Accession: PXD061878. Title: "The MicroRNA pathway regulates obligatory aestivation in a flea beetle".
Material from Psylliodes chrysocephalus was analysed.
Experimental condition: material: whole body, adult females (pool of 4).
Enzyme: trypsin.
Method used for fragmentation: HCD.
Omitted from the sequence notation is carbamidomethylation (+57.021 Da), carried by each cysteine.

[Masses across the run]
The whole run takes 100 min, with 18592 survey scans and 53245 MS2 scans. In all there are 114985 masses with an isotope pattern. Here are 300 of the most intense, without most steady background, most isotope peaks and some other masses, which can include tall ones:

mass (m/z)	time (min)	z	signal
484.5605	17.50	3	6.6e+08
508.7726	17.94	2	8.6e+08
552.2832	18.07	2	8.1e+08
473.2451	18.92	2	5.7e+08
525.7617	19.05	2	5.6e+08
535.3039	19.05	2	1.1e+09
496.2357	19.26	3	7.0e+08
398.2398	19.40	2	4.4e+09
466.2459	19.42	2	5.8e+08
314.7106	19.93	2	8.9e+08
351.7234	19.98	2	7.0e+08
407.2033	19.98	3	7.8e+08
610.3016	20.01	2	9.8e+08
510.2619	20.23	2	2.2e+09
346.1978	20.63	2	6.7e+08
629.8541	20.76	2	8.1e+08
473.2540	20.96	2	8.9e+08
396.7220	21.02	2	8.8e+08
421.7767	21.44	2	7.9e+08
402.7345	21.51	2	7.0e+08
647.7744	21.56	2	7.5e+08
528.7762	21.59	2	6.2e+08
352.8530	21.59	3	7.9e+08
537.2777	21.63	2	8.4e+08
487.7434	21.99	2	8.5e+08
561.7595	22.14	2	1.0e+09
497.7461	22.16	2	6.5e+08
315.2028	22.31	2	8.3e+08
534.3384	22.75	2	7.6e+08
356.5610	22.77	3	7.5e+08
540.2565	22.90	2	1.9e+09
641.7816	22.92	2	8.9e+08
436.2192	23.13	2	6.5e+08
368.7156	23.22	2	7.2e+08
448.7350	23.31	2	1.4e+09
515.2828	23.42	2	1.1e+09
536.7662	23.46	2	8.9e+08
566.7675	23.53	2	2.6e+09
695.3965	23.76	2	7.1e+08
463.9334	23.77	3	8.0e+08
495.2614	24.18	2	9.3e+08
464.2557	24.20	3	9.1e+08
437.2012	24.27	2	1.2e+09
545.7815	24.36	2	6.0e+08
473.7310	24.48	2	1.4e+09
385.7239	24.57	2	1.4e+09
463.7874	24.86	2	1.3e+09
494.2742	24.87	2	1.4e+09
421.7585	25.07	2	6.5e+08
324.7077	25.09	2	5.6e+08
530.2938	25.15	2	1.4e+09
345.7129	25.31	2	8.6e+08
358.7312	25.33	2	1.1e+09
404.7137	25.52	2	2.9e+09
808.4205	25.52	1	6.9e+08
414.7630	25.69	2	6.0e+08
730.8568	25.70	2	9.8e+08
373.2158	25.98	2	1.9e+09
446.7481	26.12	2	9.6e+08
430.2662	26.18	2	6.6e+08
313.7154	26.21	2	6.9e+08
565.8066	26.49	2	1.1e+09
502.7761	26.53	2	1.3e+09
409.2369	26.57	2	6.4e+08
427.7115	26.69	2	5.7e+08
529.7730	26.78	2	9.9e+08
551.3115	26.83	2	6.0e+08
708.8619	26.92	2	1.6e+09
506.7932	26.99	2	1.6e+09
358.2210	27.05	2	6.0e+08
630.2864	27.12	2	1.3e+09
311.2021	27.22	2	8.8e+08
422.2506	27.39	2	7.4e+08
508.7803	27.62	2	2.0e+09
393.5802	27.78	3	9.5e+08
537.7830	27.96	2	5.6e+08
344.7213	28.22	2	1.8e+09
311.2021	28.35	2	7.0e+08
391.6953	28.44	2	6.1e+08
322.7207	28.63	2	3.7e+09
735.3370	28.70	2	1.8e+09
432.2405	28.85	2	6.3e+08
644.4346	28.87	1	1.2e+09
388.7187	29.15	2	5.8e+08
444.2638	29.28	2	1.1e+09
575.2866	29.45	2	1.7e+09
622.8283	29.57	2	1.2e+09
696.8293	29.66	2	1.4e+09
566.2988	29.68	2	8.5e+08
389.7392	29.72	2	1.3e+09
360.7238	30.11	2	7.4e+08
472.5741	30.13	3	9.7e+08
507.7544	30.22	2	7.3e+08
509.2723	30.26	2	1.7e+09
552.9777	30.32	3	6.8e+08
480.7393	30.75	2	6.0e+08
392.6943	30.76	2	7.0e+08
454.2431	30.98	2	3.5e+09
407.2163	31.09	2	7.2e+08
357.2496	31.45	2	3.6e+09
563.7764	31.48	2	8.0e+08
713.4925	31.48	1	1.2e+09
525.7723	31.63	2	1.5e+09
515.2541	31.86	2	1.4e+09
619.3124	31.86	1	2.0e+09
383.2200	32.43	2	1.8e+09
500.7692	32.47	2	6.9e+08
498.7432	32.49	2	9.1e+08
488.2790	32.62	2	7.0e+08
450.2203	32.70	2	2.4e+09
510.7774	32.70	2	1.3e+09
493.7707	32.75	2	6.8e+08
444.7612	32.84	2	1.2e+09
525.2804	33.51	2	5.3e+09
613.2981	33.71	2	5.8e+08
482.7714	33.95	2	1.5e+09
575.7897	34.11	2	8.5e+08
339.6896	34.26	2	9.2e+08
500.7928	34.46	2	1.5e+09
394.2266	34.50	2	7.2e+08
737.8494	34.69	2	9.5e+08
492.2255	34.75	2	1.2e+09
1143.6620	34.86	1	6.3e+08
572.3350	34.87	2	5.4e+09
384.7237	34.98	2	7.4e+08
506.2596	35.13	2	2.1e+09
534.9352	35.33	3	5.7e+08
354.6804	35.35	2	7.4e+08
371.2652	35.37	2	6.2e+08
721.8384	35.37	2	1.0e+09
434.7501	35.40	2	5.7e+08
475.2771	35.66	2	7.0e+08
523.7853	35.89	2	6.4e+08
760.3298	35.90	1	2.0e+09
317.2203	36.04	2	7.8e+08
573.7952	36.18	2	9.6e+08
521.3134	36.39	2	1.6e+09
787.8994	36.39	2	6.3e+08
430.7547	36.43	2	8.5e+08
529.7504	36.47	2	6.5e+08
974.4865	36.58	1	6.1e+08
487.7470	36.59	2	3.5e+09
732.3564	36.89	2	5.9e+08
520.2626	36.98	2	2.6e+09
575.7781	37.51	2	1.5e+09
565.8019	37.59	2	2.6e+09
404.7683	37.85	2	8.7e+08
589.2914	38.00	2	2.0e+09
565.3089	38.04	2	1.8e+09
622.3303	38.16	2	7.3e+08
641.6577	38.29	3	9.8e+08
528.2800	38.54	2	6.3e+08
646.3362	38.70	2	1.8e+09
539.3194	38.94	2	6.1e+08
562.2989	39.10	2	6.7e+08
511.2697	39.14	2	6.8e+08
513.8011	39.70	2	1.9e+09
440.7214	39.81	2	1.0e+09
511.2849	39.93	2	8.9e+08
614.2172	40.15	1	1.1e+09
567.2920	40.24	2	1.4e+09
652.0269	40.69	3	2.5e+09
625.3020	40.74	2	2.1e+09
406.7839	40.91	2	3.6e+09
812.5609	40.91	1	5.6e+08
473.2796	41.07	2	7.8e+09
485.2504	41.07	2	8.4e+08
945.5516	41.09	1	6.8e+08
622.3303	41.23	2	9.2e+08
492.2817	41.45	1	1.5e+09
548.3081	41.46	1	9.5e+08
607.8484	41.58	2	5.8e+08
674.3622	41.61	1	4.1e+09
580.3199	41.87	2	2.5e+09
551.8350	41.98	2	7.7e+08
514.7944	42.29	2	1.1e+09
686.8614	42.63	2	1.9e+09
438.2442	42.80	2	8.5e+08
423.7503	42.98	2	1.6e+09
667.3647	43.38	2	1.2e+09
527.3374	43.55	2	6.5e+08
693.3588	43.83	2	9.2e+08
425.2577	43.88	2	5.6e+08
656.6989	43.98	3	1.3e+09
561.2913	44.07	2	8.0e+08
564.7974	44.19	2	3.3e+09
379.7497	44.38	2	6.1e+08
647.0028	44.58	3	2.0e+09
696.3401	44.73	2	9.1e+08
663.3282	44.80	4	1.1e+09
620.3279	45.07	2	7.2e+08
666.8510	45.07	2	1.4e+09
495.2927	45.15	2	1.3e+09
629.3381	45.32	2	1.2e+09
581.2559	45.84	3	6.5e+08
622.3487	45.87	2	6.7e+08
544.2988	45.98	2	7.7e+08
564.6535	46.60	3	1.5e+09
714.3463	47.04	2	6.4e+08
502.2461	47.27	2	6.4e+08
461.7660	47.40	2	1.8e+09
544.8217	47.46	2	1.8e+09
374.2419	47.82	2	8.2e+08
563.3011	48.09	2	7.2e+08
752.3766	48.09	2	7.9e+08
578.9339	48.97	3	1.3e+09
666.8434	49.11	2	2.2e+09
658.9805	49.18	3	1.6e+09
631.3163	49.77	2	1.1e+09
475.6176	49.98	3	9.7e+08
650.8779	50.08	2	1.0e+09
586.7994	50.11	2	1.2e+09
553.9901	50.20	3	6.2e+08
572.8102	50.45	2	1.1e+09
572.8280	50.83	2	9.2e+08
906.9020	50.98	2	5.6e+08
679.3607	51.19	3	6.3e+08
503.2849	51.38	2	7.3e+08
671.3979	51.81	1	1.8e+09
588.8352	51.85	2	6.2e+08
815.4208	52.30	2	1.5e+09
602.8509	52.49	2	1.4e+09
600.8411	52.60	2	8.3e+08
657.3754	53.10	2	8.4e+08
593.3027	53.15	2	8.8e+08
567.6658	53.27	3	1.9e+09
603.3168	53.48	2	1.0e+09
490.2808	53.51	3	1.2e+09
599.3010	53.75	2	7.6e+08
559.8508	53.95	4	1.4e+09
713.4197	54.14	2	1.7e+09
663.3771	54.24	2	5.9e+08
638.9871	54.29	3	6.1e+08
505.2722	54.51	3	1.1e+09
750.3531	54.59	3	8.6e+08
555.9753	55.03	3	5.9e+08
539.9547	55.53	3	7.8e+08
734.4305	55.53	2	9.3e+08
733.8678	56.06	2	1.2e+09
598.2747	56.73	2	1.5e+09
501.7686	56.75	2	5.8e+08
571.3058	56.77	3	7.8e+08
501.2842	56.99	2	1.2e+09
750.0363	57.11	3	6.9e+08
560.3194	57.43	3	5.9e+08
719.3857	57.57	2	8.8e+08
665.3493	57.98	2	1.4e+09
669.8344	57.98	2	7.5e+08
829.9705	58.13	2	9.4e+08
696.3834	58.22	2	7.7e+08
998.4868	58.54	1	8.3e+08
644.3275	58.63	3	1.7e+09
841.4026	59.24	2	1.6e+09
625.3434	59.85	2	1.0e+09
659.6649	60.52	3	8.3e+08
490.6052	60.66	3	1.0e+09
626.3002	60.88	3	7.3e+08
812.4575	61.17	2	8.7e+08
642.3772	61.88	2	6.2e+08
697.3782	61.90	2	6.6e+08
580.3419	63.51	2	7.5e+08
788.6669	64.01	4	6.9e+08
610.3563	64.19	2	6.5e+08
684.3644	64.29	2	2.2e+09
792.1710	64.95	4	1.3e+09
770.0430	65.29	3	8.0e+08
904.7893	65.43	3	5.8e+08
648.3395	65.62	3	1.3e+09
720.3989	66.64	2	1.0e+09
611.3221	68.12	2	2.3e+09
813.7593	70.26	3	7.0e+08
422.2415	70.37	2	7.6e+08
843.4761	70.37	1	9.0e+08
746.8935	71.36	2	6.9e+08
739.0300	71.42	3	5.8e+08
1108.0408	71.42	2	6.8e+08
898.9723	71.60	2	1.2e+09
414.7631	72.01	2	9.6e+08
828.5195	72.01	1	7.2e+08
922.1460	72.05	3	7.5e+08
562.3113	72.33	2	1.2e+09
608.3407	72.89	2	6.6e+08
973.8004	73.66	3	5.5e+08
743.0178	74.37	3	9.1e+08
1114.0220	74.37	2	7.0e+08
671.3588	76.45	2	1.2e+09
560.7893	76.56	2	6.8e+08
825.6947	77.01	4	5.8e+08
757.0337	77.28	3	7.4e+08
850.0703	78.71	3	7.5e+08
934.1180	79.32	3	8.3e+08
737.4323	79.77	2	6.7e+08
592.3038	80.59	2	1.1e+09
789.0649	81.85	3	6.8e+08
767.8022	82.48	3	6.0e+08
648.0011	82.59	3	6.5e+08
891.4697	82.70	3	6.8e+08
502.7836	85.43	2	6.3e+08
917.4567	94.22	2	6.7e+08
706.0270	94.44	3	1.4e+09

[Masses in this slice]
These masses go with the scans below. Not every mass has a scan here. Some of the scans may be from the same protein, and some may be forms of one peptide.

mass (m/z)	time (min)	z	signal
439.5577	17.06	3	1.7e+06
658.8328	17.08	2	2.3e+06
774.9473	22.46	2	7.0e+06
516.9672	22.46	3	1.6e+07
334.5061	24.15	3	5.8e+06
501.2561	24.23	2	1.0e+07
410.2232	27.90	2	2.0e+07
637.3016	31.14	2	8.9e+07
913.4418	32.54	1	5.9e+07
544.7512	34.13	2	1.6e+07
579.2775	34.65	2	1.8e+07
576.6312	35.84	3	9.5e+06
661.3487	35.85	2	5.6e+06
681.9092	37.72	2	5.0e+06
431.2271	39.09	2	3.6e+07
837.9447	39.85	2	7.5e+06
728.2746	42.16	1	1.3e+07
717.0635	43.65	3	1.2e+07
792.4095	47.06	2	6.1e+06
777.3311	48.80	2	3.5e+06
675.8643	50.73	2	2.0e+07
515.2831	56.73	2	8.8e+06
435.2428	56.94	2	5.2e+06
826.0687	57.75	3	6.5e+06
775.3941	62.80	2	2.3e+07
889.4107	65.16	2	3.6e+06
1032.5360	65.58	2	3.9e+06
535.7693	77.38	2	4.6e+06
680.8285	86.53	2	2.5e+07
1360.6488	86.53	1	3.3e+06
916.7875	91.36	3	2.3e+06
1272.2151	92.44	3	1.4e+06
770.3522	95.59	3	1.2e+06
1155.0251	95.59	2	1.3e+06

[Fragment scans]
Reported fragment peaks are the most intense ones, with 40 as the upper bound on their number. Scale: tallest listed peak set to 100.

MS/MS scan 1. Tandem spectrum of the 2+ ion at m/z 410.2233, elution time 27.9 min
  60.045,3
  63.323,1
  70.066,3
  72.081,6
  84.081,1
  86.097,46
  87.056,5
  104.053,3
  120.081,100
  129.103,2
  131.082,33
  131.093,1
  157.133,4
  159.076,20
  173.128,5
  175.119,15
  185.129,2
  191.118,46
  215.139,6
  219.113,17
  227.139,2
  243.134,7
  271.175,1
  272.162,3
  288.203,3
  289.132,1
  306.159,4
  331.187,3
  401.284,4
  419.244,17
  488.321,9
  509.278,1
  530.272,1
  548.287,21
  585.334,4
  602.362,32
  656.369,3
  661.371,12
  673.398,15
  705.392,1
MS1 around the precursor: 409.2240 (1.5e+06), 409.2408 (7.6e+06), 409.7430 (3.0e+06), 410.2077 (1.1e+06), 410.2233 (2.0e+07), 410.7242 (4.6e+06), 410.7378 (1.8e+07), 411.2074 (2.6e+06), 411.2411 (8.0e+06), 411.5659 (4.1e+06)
Matched peaks: 86.097 = imm L/I, 131.082 = a2, 548.287 = y4, 159.076 = b2, 419.244 = y3, 175.119 = y1, 661.371 = y5, 306.159 = y2, 104.053 = imm M, 272.162 = b3, 60.045 = a1, 331.187 = y5++, 530.272 = y4-H2O, 289.132 = y2-NH3
Putative peptide: SALEIMR, confident, 98%
From: Enoyl-[acyl-carrier-protein] reductase, mitochondrial (PSYICH_LOCUS9753, A0A9P0CZT5)

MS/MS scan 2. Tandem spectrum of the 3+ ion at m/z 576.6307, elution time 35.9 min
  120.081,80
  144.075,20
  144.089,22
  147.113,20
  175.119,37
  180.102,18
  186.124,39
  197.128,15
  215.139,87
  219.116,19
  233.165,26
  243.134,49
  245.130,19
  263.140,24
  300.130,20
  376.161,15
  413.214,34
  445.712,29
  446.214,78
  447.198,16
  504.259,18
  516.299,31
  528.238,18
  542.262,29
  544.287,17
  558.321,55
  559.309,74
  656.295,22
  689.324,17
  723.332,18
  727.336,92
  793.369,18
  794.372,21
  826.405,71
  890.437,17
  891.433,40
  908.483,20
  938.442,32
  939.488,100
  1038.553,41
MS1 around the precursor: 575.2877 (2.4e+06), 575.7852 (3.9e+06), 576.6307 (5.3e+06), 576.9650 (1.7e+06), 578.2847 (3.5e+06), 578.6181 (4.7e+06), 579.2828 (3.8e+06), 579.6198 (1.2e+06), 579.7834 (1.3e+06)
Matched peaks: 939.488 = y8, 727.336 = y6, 215.139 = a2, 120.081 = imm F, 826.405 = y7, 243.134 = b2, 1038.553 = y9, 413.214 = y3, 656.295 = y5, 300.130 = internal ANN, 147.113 = y1, 528.238 = y4, 689.324 = b6, 447.198 = internal ANNF, 376.161 = internal NNF
Putative peptide: LEANNFVLVAQDHEK as its M+1 isotope, confident, 99%
From: Yellow-c (PSYICH_LOCUS15065, A0A9P0D719)

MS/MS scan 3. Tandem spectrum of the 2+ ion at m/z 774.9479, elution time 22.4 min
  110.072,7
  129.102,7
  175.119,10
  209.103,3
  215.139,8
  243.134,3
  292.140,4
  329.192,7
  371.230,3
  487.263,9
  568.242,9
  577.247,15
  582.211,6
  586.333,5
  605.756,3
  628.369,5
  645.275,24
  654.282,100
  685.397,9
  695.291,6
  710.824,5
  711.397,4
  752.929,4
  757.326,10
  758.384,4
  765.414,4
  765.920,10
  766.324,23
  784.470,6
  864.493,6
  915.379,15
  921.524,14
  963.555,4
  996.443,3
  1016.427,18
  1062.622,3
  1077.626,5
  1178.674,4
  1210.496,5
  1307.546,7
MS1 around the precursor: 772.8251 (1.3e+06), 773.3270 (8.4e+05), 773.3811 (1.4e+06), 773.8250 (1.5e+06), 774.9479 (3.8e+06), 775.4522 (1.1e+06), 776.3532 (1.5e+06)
Matched peaks: 921.524 = y9, 175.119 = y1, 685.397 = y7, 487.263 = y5, 110.072 = imm H, 329.192 = y3, 864.493 = b8, 784.470 = y8, 628.369 = b6, 1077.626 = y11, 586.333 = y6, 1178.674 = y12, 765.414 = b7, 963.555 = b9, 1062.622 = b10, 371.230 = b3
Putative peptide: KLETGVHVVVGTPGR, confident, 99%
From: Eukaryotic initiation factor 4A (PSYICH_LOCUS13145, A0A9P0GLY0)

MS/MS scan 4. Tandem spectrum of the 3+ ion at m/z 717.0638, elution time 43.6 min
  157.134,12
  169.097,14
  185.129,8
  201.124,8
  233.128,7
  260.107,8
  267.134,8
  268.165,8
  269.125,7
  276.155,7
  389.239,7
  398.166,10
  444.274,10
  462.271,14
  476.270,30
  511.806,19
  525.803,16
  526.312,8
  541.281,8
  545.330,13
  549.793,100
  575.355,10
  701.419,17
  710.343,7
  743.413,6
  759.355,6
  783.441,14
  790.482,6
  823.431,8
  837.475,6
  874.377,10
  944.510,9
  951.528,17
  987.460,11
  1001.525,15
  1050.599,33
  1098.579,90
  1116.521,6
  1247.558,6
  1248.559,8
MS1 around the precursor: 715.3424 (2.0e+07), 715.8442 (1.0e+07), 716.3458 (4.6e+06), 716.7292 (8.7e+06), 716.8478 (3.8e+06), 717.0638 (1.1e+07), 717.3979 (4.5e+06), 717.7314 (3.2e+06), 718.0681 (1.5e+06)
Matched peaks: 549.793 = y11++, 1098.579 = y11, 1050.599 = b10, 476.270 = b9++, 951.528 = b9, 701.419 = y7, 525.803 = b10++, 1001.525 = y10, 169.097 = internal PA, 783.441 = b7, 545.330 = y5, 398.166 = internal PGNE, 575.355 = internal PPLPAV, 944.510 = y9, 268.165 = internal PAV, 541.281 = y11-NH3++, 269.125 = internal PGN, 389.239 = y3, 276.155 = y2, 233.128 = a2
Putative peptide: YPSKPPLPAVPGNEGVGVIEK as its M+1 isotope, probable, 90%
From: Enoyl-[acyl-carrier-protein] reductase, mitochondrial (PSYICH_LOCUS9753, A0A9P0CZT5)

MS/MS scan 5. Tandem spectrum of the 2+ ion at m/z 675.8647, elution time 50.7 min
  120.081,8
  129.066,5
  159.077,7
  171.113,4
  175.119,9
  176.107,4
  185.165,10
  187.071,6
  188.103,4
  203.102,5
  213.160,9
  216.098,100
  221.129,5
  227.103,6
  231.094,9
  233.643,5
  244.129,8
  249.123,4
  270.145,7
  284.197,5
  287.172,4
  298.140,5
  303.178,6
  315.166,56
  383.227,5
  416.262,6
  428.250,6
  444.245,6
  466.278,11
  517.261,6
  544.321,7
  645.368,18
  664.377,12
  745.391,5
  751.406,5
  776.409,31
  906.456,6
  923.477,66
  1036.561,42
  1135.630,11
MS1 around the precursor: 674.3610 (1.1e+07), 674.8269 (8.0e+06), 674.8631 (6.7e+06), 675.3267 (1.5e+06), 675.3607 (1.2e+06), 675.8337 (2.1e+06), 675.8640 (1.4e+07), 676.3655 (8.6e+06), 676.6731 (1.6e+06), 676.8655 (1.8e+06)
Matched peaks: 216.098 = b2, 923.477 = y7, 315.166 = b3, 1036.561 = y8, 776.409 = y6, 645.368 = y5, 1135.630 = y9, 185.165 = internal VL-CO, 175.119 = y1, 213.160 = internal VL, 120.081 = imm F, 544.321 = y4, 906.456 = y7-NH3, 428.250 = b4, 416.262 = y3, 303.178 = y2, 298.140 = b3-NH3, 188.103 = a2, 287.172 = a3
Putative peptide: TNVLFMTQLQR, confident, 99%
From: Yellow-c (PSYICH_LOCUS15065, A0A9P0D719)

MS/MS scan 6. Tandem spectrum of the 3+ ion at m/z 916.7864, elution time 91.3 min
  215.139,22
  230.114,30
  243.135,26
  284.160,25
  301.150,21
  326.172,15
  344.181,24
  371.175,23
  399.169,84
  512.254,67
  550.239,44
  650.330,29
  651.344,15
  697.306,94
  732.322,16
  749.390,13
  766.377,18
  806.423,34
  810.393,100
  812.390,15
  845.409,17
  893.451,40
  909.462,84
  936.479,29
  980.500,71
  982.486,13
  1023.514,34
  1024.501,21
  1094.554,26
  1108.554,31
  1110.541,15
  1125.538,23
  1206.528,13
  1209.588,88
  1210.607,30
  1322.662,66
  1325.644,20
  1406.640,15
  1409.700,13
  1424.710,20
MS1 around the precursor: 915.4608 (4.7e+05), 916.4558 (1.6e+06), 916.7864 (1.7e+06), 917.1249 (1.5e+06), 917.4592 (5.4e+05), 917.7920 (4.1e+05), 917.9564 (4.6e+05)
Matched peaks: 810.393 = y6, 697.306 = y5, 1209.588 = y10, 909.462 = y7, 980.500 = y8, 1322.662 = y11, 550.239 = y4, 1108.554 = y9, 230.114 = internal TQ, 243.135 = b2, 344.181 = b3, 215.139 = a2, 301.150 = internal TQA, 845.409 = b7, 732.322 = b6, 1406.640 = b12-H2O, 326.172 = b3-H2O, 1206.528 = b10-H2O, 1409.700 = y12
Putative peptide: LETLCDLYDTLSITQAVIFCNTR as its M+2 isotope, confident, 99%
From: Eukaryotic initiation factor 4A (PSYICH_LOCUS13145, A0A9P0GLY0)

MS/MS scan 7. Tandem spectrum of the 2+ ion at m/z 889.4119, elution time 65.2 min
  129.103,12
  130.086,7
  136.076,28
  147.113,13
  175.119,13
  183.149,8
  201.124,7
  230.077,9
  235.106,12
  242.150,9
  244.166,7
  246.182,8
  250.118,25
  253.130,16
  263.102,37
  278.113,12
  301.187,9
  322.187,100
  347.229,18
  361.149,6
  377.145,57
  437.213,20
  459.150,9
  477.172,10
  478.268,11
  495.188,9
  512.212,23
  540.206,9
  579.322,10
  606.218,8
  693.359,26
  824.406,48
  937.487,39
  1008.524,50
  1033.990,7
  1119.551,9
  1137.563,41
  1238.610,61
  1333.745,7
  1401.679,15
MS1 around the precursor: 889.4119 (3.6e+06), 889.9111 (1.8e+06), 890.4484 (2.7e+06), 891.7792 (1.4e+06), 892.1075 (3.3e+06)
Matched peaks: 1238.610 = y11, 377.145 = b3, 1008.524 = y9, 824.406 = y7, 1137.563 = y10, 937.487 = y8, 263.102 = b2, 136.076 = imm Y, 693.359 = y6, 250.118 = internal NY-CO, 512.212 = a4, 347.229 = y3, 1401.679 = y12, 147.113 = y1, 129.103 = y1-H2O, 278.113 = internal NY, 235.106 = a2, 478.268 = y4, 579.322 = y5, 540.206 = b4, 230.077 = internal DN, 1119.551 = y10-H2O, 246.182 = y2, 201.124 = internal TV, 130.086 = y1-NH3
Putative peptide: FDNYTEALMNTMTVK, confident, 99%
From: Enoyl-[acyl-carrier-protein] reductase, mitochondrial (PSYICH_LOCUS9753, A0A9P0CZT5)

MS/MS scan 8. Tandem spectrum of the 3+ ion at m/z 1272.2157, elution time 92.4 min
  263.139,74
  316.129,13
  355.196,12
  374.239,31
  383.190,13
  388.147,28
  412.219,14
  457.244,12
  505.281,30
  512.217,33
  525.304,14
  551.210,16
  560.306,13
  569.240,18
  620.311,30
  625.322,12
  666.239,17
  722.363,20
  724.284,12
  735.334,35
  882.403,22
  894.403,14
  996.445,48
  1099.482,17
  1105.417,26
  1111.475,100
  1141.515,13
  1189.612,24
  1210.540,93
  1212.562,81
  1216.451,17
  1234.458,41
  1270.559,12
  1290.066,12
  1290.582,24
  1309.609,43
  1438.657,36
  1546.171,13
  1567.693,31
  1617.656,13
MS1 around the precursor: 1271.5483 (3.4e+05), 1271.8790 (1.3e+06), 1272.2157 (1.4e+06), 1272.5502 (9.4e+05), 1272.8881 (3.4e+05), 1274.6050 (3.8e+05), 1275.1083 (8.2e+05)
Matched peaks: 1111.475 = y9, 1210.540 = y10, 996.445 = y8, 1309.609 = y11, 1234.458 = b12, 1438.657 = y12, 735.334 = y6, 512.217 = internal PPGME, 374.239 = y3, 1567.693 = y13, 620.311 = y5, 505.281 = y4, 388.147 = b4, 1105.417 = b11, 882.403 = y7, 1216.451 = b12-H2O, 666.239 = b6, 551.210 = b5, 316.129 = internal WE, 383.190 = internal PDGI, 625.322 = internal PDGIIE
Putative peptide: DSQGYDGPPGMEPDGIIESNWEEVVDNFDDMNLK as its M+2 isotope, likely, 70%; DSQGYDGPPGMEPDGIIESN(deam)WEEVVDNFDDMNLK as its M+1 isotope, unlikely, 20%
The extra dalton could be deamidation or an isotope peak.
From: Eukaryotic initiation factor 4A (PSYICH_LOCUS13145, A0A9P0GLY0)

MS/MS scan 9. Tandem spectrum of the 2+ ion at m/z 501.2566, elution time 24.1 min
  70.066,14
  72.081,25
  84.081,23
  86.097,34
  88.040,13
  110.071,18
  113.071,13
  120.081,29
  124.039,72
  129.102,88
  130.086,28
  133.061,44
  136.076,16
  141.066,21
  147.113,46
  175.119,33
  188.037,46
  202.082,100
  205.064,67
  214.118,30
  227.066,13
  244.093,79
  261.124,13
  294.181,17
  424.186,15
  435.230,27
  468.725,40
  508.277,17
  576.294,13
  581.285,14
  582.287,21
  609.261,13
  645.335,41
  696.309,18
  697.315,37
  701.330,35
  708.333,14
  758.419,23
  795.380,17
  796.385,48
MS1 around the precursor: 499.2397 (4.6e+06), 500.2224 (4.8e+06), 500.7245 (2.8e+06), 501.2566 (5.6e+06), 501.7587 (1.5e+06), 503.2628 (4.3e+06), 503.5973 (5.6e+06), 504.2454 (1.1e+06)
Matched peaks: 129.102 = y1-H2O, 244.093 = b2, 147.113 = y1, 645.335 = y5, 86.097 = imm L/I, 120.081 = imm F, 130.086 = y1-NH3, 435.230 = y7-NH3++, 72.081 = imm V, 758.419 = y6, 84.081 = imm K-NH3, 110.071 = imm H, 294.181 = y2, 508.277 = y4, 708.333 = b6, 88.040 = a1, 609.261 = b5, 227.066 = b2-NH3
Putative peptide: DQIHDVFK, confident, 99%
From: Eukaryotic initiation factor 4A (PSYICH_LOCUS13145, A0A9P0GLY0)

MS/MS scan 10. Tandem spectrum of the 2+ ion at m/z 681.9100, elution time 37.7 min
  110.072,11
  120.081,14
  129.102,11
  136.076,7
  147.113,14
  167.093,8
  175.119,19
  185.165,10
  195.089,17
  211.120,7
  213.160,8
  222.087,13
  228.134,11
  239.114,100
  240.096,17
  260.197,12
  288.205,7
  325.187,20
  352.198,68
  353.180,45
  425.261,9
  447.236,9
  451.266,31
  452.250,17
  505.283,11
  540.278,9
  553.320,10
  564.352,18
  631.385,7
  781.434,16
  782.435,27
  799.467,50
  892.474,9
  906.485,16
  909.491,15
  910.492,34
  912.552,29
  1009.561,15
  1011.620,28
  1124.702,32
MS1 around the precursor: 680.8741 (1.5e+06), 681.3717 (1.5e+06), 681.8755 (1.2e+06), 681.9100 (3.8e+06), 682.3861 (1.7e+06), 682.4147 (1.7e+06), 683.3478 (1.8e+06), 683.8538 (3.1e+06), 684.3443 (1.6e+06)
Matched peaks: 239.114 = b2, 352.198 = b3, 799.467 = y7, 1124.702 = y10, 451.266 = b4, 912.552 = y8, 1011.620 = y9, 782.435 = y7-NH3, 564.352 = b5, 147.113 = y1, 260.197 = y2, 228.134 = internal NI, 110.072 = imm H, 129.102 = y1-H2O, 185.165 = internal LV-CO, 540.278 = internal PTNNI, 213.160 = internal LV, 211.120 = a2, 631.385 = y11++
Putative peptide: THLVLPTNNILK, confident, 99%
From: Enoyl-[acyl-carrier-protein] reductase, mitochondrial (PSYICH_LOCUS9753, A0A9P0CZT5)

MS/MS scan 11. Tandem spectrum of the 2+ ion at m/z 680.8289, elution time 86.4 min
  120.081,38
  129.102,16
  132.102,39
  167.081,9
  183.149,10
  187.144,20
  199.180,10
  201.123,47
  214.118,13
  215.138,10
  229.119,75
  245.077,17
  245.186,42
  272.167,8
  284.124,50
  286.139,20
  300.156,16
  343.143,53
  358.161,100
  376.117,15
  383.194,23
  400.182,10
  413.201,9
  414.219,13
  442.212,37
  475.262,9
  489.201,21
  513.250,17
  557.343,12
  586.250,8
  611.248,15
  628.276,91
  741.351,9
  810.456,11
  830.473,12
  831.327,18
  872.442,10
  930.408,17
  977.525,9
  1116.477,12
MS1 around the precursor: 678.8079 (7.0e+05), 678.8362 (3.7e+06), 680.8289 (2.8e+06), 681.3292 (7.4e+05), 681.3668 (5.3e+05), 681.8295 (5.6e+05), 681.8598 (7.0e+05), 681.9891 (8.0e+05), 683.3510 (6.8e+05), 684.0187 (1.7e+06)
Matched peaks: 358.161 = b3, 628.276 = internal PMNVAD, 229.119 = b2, 343.143 = internal PMN, 201.123 = a2, 245.186 = y2, 132.102 = y1, 442.212 = internal PMNV, 489.201 = b4, 286.139 = internal VAD, 831.327 = b7, 513.250 = internal PMNVA, 930.408 = b8, 245.077 = internal DE, 300.156 = internal ADL, 376.117 = internal DEM, 214.118 = internal NV, 1116.477 = b10, 400.182 = internal NVAD, 872.442 = y8, 586.250 = b5
Putative peptide: IDEMPMNVADLI, confident, 99%
From: Eukaryotic initiation factor 4A (PSYICH_LOCUS13145, A0A9P0GLY0)

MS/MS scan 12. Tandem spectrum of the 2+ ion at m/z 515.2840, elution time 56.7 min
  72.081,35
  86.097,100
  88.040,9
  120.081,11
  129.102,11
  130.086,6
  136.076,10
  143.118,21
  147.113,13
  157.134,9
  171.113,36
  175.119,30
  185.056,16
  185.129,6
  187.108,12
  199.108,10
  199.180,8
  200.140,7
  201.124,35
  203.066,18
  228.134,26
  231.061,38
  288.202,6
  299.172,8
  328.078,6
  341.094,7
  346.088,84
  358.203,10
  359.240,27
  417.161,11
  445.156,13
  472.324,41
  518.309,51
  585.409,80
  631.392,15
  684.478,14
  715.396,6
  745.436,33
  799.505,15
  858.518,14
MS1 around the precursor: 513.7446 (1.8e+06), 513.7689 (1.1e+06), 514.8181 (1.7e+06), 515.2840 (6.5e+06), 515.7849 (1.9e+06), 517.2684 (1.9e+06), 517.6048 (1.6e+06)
Matched peaks: 86.097 = imm L/I, 346.088 = b3, 585.409 = y5, 472.324 = y4, 231.061 = b2, 72.081 = imm V, 175.119 = y1, 359.240 = y3, 203.066 = a2, 799.505 = y7, 684.478 = y6, 445.156 = b4, 417.161 = a4, 88.040 = a1, 157.134 = internal IA-CO, 288.202 = y2, 185.129 = internal IA, 328.078 = b3-H2O
Putative peptide: DDDVLIALR, confident, 99%
From: Integrin alpha-2 domain-containing protein (PSYICH_LOCUS5128, A0A9P0CIW9)
Probable co-eluting peptide: VAINLPVFR (2+), giving 171.113 = b2, 518.309 = y4, 631.392 = y5, 745.436 = y6, 858.518 = y7

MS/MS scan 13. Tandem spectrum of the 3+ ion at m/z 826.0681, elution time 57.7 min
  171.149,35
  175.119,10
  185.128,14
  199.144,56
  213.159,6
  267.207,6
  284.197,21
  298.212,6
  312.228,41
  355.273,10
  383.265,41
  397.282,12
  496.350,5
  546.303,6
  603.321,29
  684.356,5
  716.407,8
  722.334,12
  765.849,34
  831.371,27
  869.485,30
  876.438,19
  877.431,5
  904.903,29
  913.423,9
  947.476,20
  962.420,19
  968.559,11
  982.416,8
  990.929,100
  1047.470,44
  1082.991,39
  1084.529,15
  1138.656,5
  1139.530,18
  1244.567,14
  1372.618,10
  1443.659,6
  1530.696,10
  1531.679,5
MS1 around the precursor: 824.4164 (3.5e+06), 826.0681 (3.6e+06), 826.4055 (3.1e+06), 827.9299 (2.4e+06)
Matched peaks: 990.929 = y18++, 199.144 = b2, 1047.470 = y19++, 383.265 = b4, 312.228 = b3, 1082.991 = y20++, 171.149 = a2, 765.849 = y14++, 603.321 = y6, 904.903 = y16++, 831.371 = y15++, 284.197 = internal VIA, 947.476 = y9, 962.420 = y17++, 876.438 = y8, 1139.530 = y21++, 1084.529 = y10, 1244.567 = y11, 185.128 = internal IA, 722.334 = y13++, 397.282 = internal VIAL, 175.119 = y1, 1530.696 = y14, 355.273 = a4, 1372.618 = y12, 716.407 = y7, 982.416 = y18-NH3++, 298.212 = internal IAL, 1443.659 = y13, 546.303 = y5, 213.159 = internal VI, 496.350 = b5
Putative peptide: VVIALGDFMSAQCHACIGGTNVR, confident, 99%
From: Eukaryotic initiation factor 4A (PSYICH_LOCUS13145, A0A9P0GLY0)

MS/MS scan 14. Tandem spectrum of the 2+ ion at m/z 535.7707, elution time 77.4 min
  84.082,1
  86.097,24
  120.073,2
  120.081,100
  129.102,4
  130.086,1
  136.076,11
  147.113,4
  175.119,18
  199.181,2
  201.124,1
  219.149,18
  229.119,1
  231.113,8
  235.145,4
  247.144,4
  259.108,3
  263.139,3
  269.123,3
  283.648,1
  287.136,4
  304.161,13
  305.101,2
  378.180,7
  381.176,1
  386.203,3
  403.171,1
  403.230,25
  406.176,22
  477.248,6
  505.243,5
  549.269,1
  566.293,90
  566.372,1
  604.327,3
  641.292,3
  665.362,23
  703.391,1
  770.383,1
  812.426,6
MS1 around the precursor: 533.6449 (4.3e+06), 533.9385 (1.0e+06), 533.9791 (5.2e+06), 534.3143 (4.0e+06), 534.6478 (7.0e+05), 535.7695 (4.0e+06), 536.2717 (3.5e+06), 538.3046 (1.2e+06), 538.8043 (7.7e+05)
Matched peaks: 120.081 = imm F, 566.293 = y4, 403.230 = y3, 665.362 = y5, 406.176 = b3, 175.119 = y1, 219.149 = internal FV-CO, 304.161 = y2, 136.076 = imm Y, 231.113 = a2, 378.180 = a3, 477.248 = a4, 812.426 = y6, 505.243 = b4, 247.144 = internal FV, 235.145 = internal VY-CO, 287.136 = y2-NH3, 263.139 = internal VY, 259.108 = b2, 386.203 = y3-NH3, 201.124 = internal VE-CO, 283.648 = y4++, 229.119 = internal VE, 549.269 = y4-NH3
Putative peptide: (pyro)-QFFVYVER, confident, 99%
From: Eukaryotic initiation factor 4A (PSYICH_LOCUS13145, A0A9P0GLY0)

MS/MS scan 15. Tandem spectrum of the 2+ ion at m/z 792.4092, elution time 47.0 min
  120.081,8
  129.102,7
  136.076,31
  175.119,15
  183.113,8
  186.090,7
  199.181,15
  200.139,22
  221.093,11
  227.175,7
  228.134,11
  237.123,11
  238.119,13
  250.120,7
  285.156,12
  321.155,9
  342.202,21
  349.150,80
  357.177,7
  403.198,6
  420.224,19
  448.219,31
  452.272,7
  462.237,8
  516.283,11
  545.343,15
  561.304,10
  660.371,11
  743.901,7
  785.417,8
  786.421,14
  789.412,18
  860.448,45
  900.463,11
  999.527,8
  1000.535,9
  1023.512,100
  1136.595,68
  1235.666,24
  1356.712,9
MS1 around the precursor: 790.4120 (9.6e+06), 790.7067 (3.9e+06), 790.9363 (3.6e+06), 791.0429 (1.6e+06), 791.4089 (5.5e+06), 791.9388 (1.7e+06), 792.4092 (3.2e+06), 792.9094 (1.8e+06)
Matched peaks: 1023.512 = y9, 349.150 = b3, 1136.595 = y10, 860.448 = y8, 136.076 = imm Y, 448.219 = b4, 1235.666 = y11, 200.139 = internal QV-CO, 420.224 = a4, 789.412 = y7, 545.343 = y5, 175.119 = y1, 285.156 = internal GQV, 660.371 = y6, 228.134 = internal QV, 221.093 = b2, 561.304 = b5, 321.155 = a3
Putative peptide: YGQVIYAEDITGVR, confident, 99%
From: Integrin alpha-2 domain-containing protein (PSYICH_LOCUS5128, A0A9P0CIW9)

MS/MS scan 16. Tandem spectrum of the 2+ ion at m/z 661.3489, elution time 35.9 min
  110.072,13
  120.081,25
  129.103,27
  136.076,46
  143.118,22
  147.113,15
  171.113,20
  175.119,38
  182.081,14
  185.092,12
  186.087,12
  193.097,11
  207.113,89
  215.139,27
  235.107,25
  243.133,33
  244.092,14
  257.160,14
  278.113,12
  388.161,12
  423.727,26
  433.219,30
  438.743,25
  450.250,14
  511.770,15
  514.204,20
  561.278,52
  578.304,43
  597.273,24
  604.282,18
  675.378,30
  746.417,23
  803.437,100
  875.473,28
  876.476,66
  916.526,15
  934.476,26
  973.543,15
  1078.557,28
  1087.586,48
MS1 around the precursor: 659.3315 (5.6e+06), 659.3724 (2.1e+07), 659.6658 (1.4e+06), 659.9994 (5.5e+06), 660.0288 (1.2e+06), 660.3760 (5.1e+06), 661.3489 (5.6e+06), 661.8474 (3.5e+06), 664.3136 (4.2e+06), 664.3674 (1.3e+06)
Matched peaks: 803.437 = y8, 207.113 = a2, 1087.586 = y12, 175.119 = y1, 675.378 = y6, 235.107 = b2, 120.081 = imm F, 746.417 = y7, 916.526 = y9, 973.543 = y10, 450.250 = y9-NH3++, 388.161 = b5-H2O
Putative peptide: SFGGGLGASLQATR, confident, 99%
From: Uncharacterized protein (PSYICH_LOCUS7339, A0A9P0GAG8)

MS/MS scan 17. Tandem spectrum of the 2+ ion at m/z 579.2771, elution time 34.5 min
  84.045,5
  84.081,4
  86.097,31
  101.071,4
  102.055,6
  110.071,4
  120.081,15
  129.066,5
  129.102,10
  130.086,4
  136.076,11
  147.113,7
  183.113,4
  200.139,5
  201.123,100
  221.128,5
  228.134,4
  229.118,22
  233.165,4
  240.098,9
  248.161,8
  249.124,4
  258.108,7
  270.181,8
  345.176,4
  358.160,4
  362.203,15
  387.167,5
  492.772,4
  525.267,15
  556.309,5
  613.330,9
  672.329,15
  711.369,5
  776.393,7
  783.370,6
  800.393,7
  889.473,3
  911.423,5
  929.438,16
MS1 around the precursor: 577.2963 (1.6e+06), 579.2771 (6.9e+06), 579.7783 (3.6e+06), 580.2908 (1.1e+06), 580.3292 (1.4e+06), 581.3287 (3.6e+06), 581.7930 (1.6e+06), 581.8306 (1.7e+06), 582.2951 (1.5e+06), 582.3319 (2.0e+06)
Matched peaks: 201.123 = a2, 86.097 = imm L/I, 229.118 = b2, 929.438 = y7, 120.081 = imm F, 525.267 = y4, 362.203 = y3, 672.329 = y5, 136.076 = imm Y, 129.102 = y1-H2O, 240.098 = internal EQ-H2O, 248.161 = y2, 147.113 = y1, 800.393 = y6, 258.108 = internal EQ, 783.370 = y6-NH3, 102.055 = imm E, 84.045 = imm E-H2O, 911.423 = y7-H2O, 358.160 = b3, 84.081 = imm K-NH3, 345.176 = y3-NH3, 101.071 = imm Q, 130.086 = y1-NH3
Putative peptide: DIEQFYNTK, confident, 99%
From: Eukaryotic initiation factor 4A (PSYICH_LOCUS13145, A0A9P0GLY0)

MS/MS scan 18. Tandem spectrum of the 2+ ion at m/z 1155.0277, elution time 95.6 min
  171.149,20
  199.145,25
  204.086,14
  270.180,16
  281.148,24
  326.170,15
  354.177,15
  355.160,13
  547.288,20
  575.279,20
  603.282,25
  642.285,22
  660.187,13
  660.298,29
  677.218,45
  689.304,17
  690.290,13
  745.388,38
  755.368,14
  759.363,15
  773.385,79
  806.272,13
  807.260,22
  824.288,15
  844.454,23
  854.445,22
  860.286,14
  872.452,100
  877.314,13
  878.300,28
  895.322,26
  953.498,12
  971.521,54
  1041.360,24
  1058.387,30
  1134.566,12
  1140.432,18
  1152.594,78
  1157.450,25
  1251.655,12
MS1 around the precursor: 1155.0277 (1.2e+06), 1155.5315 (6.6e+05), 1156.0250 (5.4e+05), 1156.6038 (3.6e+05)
Matched peaks: 1152.594 = y11, 677.218 = b6, 1058.387 = b9, 878.300 = b8-NH3, 895.322 = b8, 1157.450 = b10, 1041.360 = b9-NH3, 281.148 = y2, 807.260 = b7-NH3, 1140.432 = b10-NH3, 270.180 = internal GIV, 326.170 = internal PDL, 824.288 = b7, 660.187 = b6-NH3, 806.272 = b7-H2O, 877.314 = b8-H2O, 1251.655 = y12, 1134.566 = y11-H2O
Putative peptide: DTCDNAFAYVPDLGGYGIVVY, probable, 90%
From: Yellow-c (PSYICH_LOCUS15065, A0A9P0D719)

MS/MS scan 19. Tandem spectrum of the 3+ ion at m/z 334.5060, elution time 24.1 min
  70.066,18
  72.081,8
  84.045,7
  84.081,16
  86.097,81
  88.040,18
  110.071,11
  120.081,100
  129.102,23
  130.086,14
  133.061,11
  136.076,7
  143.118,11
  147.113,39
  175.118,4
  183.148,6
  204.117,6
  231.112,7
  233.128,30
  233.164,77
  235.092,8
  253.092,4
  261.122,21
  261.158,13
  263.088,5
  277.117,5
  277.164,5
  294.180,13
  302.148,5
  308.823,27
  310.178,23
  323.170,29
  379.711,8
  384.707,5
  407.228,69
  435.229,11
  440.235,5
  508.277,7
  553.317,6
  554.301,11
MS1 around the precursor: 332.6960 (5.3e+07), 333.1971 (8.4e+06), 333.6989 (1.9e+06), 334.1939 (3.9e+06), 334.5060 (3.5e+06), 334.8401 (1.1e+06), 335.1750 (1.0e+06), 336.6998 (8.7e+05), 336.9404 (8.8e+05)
Same neutral mass as scan 9, in a different charge state and at about the same time. Recurring here: scan 9's y1, y2 and y4.
Matched peaks: 120.081 = imm F, 86.097 = imm L/I, 147.113 = y1, 323.170 = y5++, 129.102 = y1-H2O, 88.040 = a1, 84.081 = imm K-NH3, 130.086 = y1-NH3, 294.180 = y2, 435.229 = y7-NH3++, 110.071 = imm H, 72.081 = imm V, 379.711 = y6++, 84.045 = imm Q-NH3, 508.277 = y4, 253.092 = internal HD
Putative peptide: DQIHDVFK, confident, 99%
From: Eukaryotic initiation factor 4A (PSYICH_LOCUS13145, A0A9P0GLY0)

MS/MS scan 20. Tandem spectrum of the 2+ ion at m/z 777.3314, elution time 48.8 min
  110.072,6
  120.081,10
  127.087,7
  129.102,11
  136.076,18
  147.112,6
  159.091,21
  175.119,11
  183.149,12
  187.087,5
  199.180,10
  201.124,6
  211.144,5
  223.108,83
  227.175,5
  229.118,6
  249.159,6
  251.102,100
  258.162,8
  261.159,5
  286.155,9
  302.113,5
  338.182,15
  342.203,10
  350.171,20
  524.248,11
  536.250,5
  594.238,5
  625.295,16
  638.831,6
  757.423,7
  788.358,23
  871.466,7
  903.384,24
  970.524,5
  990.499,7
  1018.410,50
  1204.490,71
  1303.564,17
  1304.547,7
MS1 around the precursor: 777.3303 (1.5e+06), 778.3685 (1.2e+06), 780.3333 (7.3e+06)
Matched peaks: 251.102 = b2, 223.108 = a2, 1204.490 = y9, 1018.410 = y8, 903.384 = y7, 788.358 = y6, 159.091 = imm W, 350.171 = b3, 136.076 = imm Y, 1303.564 = y10, 625.295 = y5, 338.182 = y2, 524.248 = y4, 175.119 = y1, 286.155 = internal VW, 258.162 = internal VW-CO, 536.250 = b4, 302.113 = internal WD, 594.238 = y9-NH3++
Putative peptide: SYVWDDYTGEYR, confident, 99%
From: Integrin alpha-2 domain-containing protein (PSYICH_LOCUS5128, A0A9P0CIW9)

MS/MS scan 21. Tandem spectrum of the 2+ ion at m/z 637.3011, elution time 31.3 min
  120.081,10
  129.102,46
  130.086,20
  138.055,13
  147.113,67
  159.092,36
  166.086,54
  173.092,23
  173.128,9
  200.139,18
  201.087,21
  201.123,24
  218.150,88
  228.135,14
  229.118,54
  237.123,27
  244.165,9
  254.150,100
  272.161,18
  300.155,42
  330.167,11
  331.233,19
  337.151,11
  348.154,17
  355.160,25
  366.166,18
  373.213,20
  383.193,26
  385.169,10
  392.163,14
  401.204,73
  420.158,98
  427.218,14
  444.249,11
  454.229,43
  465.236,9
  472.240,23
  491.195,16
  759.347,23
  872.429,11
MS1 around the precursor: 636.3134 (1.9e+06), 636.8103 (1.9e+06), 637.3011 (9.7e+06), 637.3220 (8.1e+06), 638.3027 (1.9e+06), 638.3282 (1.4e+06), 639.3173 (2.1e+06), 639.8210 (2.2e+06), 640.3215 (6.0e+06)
Matched peaks: 147.113 = y1, 129.102 = y1-H2O, 159.092 = imm W, 759.347 = y6, 130.086 = y1-NH3, 872.429 = y7
Putative peptide: VDWLTENMHK as its M+1 isotope, possible, 50%; PMCEADPAALAK, unlikely, 10%; anything else, possible, 40%
The fragments do not clearly separate these candidates.
From: Eukaryotic initiation factor 4A (PSYICH_LOCUS13145, A0A9P0GLY0), if the peptide is right

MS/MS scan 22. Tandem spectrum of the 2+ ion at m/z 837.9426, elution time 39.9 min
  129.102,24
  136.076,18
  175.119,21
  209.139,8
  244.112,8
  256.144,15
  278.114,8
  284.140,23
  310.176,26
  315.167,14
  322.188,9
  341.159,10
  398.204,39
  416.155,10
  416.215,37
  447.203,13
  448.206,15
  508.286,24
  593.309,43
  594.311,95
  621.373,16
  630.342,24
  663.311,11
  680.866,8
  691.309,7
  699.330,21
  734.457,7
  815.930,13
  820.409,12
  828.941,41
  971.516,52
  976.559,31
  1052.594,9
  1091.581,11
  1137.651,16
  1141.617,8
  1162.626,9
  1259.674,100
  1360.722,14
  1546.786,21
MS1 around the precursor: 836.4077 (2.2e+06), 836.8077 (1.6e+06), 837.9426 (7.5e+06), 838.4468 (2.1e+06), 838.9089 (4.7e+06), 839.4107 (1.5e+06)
Matched peaks: 1259.674 = y11, 828.941 = p-H2O++, 398.204 = b4-H2O, 416.215 = b4, 976.559 = y8, 630.342 = y11++, 508.286 = y4, 1546.786 = y14, 699.330 = b7, 175.119 = y1, 621.373 = y5, 315.167 = b3, 1360.722 = y12, 1091.581 = y9, 1162.626 = y10, 322.188 = y2, 680.866 = y12++, 734.457 = y6
Putative peptide: KGETPADNQIISVFR, confident, 99%
From: Yellow-c (PSYICH_LOCUS15065, A0A9P0D719)

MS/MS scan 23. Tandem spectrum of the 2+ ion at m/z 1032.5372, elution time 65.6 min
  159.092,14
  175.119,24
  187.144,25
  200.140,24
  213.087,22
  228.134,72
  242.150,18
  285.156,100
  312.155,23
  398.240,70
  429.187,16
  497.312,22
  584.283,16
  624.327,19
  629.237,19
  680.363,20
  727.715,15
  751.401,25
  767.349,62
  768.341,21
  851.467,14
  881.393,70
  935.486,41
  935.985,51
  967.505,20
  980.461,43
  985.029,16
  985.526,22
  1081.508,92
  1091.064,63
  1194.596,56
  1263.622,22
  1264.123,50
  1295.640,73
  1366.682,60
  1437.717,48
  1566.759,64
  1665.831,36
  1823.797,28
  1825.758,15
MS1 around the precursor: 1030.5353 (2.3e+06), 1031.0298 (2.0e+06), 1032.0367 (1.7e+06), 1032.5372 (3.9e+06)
Matched peaks: 285.156 = b3, 1081.508 = y9, 1295.640 = y11, 228.134 = b2, 398.240 = b4, 881.393 = y7, 1566.759 = y14, 767.349 = y6, 1366.682 = y12, 1194.596 = y10, 1437.717 = y13, 980.461 = y8, 1665.831 = y15, 751.401 = b8-NH3, 175.119 = y1, 200.140 = a2, 497.312 = b5, 680.363 = b7-NH3, 851.467 = b9-H2O
Putative peptide: NLGLVEAATLTVNPCTAYR as its M+1 isotope, confident, 99%
From: Enoyl-[acyl-carrier-protein] reductase, mitochondrial (PSYICH_LOCUS9753, A0A9P0CZT5)

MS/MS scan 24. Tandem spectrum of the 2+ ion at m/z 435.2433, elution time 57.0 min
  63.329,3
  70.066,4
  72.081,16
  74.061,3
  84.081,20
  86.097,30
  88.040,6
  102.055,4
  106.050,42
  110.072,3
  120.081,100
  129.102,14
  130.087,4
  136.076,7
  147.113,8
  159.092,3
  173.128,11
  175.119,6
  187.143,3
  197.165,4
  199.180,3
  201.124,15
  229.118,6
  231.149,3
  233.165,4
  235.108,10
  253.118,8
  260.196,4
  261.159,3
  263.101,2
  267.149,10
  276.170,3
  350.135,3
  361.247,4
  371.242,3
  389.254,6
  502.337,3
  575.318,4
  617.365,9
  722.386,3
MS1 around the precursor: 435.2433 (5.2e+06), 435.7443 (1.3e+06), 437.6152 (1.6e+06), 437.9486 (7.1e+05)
Matched peaks: 120.081 = imm F, 106.050 = y1, 86.097 = imm L/I, 84.081 = imm K-NH3, 201.124 = internal LD-CO, 235.108 = y2-H2O, 617.365 = b5, 253.118 = y2, 88.040 = y1-H2O, 389.254 = b3, 229.118 = internal LD, 233.165 = internal FI-CO, 261.159 = internal FI, 502.337 = b4, 371.242 = b3-H2O, 276.170 = b2, 350.135 = y3-H2O, 263.101 = internal DF
Putative peptide: KFILDFS, confident, 99%
From: Enoyl-[acyl-carrier-protein] reductase, mitochondrial (PSYICH_LOCUS9753, A0A9P0CZT5)

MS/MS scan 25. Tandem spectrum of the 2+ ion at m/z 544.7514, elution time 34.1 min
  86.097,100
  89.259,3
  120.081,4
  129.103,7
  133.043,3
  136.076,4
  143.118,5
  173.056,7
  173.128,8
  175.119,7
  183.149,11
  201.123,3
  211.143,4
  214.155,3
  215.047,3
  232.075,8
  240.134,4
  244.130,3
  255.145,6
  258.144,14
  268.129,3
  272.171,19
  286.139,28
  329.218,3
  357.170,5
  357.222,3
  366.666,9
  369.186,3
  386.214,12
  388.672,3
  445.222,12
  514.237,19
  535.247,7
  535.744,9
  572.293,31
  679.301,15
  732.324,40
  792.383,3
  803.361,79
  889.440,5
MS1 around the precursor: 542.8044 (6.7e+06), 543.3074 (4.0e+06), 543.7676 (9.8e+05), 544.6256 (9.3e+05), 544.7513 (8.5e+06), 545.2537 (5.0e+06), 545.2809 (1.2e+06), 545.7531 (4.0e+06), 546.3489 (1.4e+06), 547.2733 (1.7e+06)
Matched peaks: 86.097 = imm L/I, 803.361 = y6, 732.324 = y5, 572.293 = y4, 286.139 = b3, 272.171 = y2, 258.144 = a3, 386.214 = y3, 535.744 = p-H2O++, 366.666 = y5++, 232.075 = internal AC, 175.119 = y1, 173.056 = b2, 255.145 = y2-NH3, 369.186 = y3-NH3, 133.043 = imm C(cam), 268.129 = b3-H2O
Putative peptide: DGIACWNPR, confident, 99%
From: Yellow-c (PSYICH_LOCUS15065, A0A9P0D719)

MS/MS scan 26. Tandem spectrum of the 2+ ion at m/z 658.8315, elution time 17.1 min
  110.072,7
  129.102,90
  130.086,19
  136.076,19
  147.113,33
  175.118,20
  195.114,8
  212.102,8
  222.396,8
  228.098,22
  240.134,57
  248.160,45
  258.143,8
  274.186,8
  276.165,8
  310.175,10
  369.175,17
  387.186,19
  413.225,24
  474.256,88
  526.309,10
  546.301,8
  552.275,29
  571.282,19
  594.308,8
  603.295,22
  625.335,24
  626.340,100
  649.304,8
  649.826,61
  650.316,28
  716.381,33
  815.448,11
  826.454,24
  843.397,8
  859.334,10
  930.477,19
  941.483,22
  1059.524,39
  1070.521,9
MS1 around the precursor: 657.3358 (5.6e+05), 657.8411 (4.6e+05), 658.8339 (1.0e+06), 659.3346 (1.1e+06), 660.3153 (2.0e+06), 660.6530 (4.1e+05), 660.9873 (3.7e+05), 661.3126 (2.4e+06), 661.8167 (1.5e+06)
Matched peaks: 129.102 = y1-H2O, 474.256 = y4, 649.826 = p-H2O++, 240.134 = b2-H2O, 248.160 = y2, 1059.524 = y9, 716.381 = y6, 147.113 = y1, 650.316 = p-NH3++, 603.295 = y5, 930.477 = y8, 387.186 = b3, 130.086 = y1-NH3, 369.175 = b3-H2O, 815.448 = y7, 594.308 = y10++, 843.397 = b7, 258.143 = b2
Putative peptide: EKEDVLEPETK, confident, 99%
From: Enoyl-[acyl-carrier-protein] reductase, mitochondrial (PSYICH_LOCUS9753, A0A9P0CZT5)

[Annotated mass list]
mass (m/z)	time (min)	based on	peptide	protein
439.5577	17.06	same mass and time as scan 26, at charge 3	EKEDVLEPETK	Enoyl-[acyl-carrier-protein] reductase, mitochondrial (A0A9P0CZT5)
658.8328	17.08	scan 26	EKEDVLEPETK	Enoyl-[acyl-carrier-protein] reductase, mitochondrial (A0A9P0CZT5)
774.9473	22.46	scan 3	KLETGVHVVVGTPGR	Eukaryotic initiation factor 4A (A0A9P0GLY0)
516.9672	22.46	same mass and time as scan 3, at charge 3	KLETGVHVVVGTPGR	Eukaryotic initiation factor 4A (A0A9P0GLY0)
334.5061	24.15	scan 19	DQIHDVFK	Eukaryotic initiation factor 4A (A0A9P0GLY0)
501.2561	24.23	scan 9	DQIHDVFK	Eukaryotic initiation factor 4A (A0A9P0GLY0)
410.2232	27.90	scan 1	SALEIMR	Enoyl-[acyl-carrier-protein] reductase, mitochondrial (A0A9P0CZT5)
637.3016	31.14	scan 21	VDWLTENMHK as its M+1 isotope (uncertain)	Eukaryotic initiation factor 4A (A0A9P0GLY0), if the peptide is right
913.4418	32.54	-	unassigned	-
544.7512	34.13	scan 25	DGIACWNPR	Yellow-c (A0A9P0D719)
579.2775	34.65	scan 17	DIEQFYNTK	Eukaryotic initiation factor 4A (A0A9P0GLY0)
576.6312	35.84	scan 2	LEANNFVLVAQDHEK as its M+1 isotope	Yellow-c (A0A9P0D719)
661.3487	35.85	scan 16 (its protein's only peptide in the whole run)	SFGGGLGASLQATR	Uncharacterized protein (A0A9P0GAG8) (rests on one peptide)
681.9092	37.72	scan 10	THLVLPTNNILK	Enoyl-[acyl-carrier-protein] reductase, mitochondrial (A0A9P0CZT5)
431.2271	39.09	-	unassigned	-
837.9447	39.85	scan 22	KGETPADNQIISVFR	Yellow-c (A0A9P0D719)
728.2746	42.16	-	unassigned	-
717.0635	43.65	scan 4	YPSKPPLPAVPGNEGVGVIEK as its M+1 isotope	Enoyl-[acyl-carrier-protein] reductase, mitochondrial (A0A9P0CZT5)
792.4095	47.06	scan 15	YGQVIYAEDITGVR	Integrin alpha-2 domain-containing protein (A0A9P0CIW9)
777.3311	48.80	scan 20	SYVWDDYTGEYR	Integrin alpha-2 domain-containing protein (A0A9P0CIW9)
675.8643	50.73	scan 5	TNVLFMTQLQR	Yellow-c (A0A9P0D719)
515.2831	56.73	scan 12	DDDVLIALR	Integrin alpha-2 domain-containing protein (A0A9P0CIW9)
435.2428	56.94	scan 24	KFILDFS	Enoyl-[acyl-carrier-protein] reductase, mitochondrial (A0A9P0CZT5)
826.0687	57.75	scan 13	VVIALGDFMSAQCHACIGGTNVR	Eukaryotic initiation factor 4A (A0A9P0GLY0)
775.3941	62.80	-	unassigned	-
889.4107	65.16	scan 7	FDNYTEALMNTMTVK	Enoyl-[acyl-carrier-protein] reductase, mitochondrial (A0A9P0CZT5)
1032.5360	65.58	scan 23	NLGLVEAATLTVNPCTAYR as its M+1 isotope	Enoyl-[acyl-carrier-protein] reductase, mitochondrial (A0A9P0CZT5)
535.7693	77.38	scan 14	(pyro)-QFFVYVER	Eukaryotic initiation factor 4A (A0A9P0GLY0)
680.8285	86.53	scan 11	IDEMPMNVADLI	Eukaryotic initiation factor 4A (A0A9P0GLY0)
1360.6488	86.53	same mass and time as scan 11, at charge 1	IDEMPMNVADLI	Eukaryotic initiation factor 4A (A0A9P0GLY0)
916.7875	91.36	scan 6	LETLCDLYDTLSITQAVIFCNTR as its M+2 isotope	Eukaryotic initiation factor 4A (A0A9P0GLY0)
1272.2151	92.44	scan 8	DSQGYDGPPGMEPDGIIESNWEEVVDNFDDMNLK as its M+2 isotope (uncertain)	Eukaryotic initiation factor 4A (A0A9P0GLY0)
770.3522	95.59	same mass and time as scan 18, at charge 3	DTCDNAFAYVPDLGGYGIVVY	Yellow-c (A0A9P0D719)
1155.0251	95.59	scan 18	DTCDNAFAYVPDLGGYGIVVY	Yellow-c (A0A9P0D719)

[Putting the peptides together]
- Scans 1, 4, 7, 10, 23, 24 and 26: 7 peptides of Enoyl-[acyl-carrier-protein] reductase, mitochondrial (PSYICH_LOCUS9753, A0A9P0CZT5). These scans cover residues 47-57, 80-100, 126-137, 141-159, 253-259, 336-350 and 356-362 of its 362 residues.
- Scans 2, 5, 18, 22 and 25: 5 peptides of Yellow-c (PSYICH_LOCUS15065, A0A9P0D719). These scans cover residues 108-122, 191-211, 318-337 and 340-354 of its 409 residues.
- Scans 3, 6, 8, 9, 11, 13, 14, 17 and 19: 8 peptides of Eukaryotic initiation factor 4A (PSYICH_LOCUS13145, A0A9P0GLY0). These scans cover residues 22-55, 134-156, 161-175, 208-215, 262-269, 274-296 and 400-420 of its 420 residues. Scan 21 may belong here too.
- Scans 12, 15 and 20: 3 peptides of Integrin alpha-2 domain-containing protein (PSYICH_LOCUS5128, A0A9P0CIW9). These scans cover residues 222-235, 887-898 and 1315-1323 of its 1443 residues.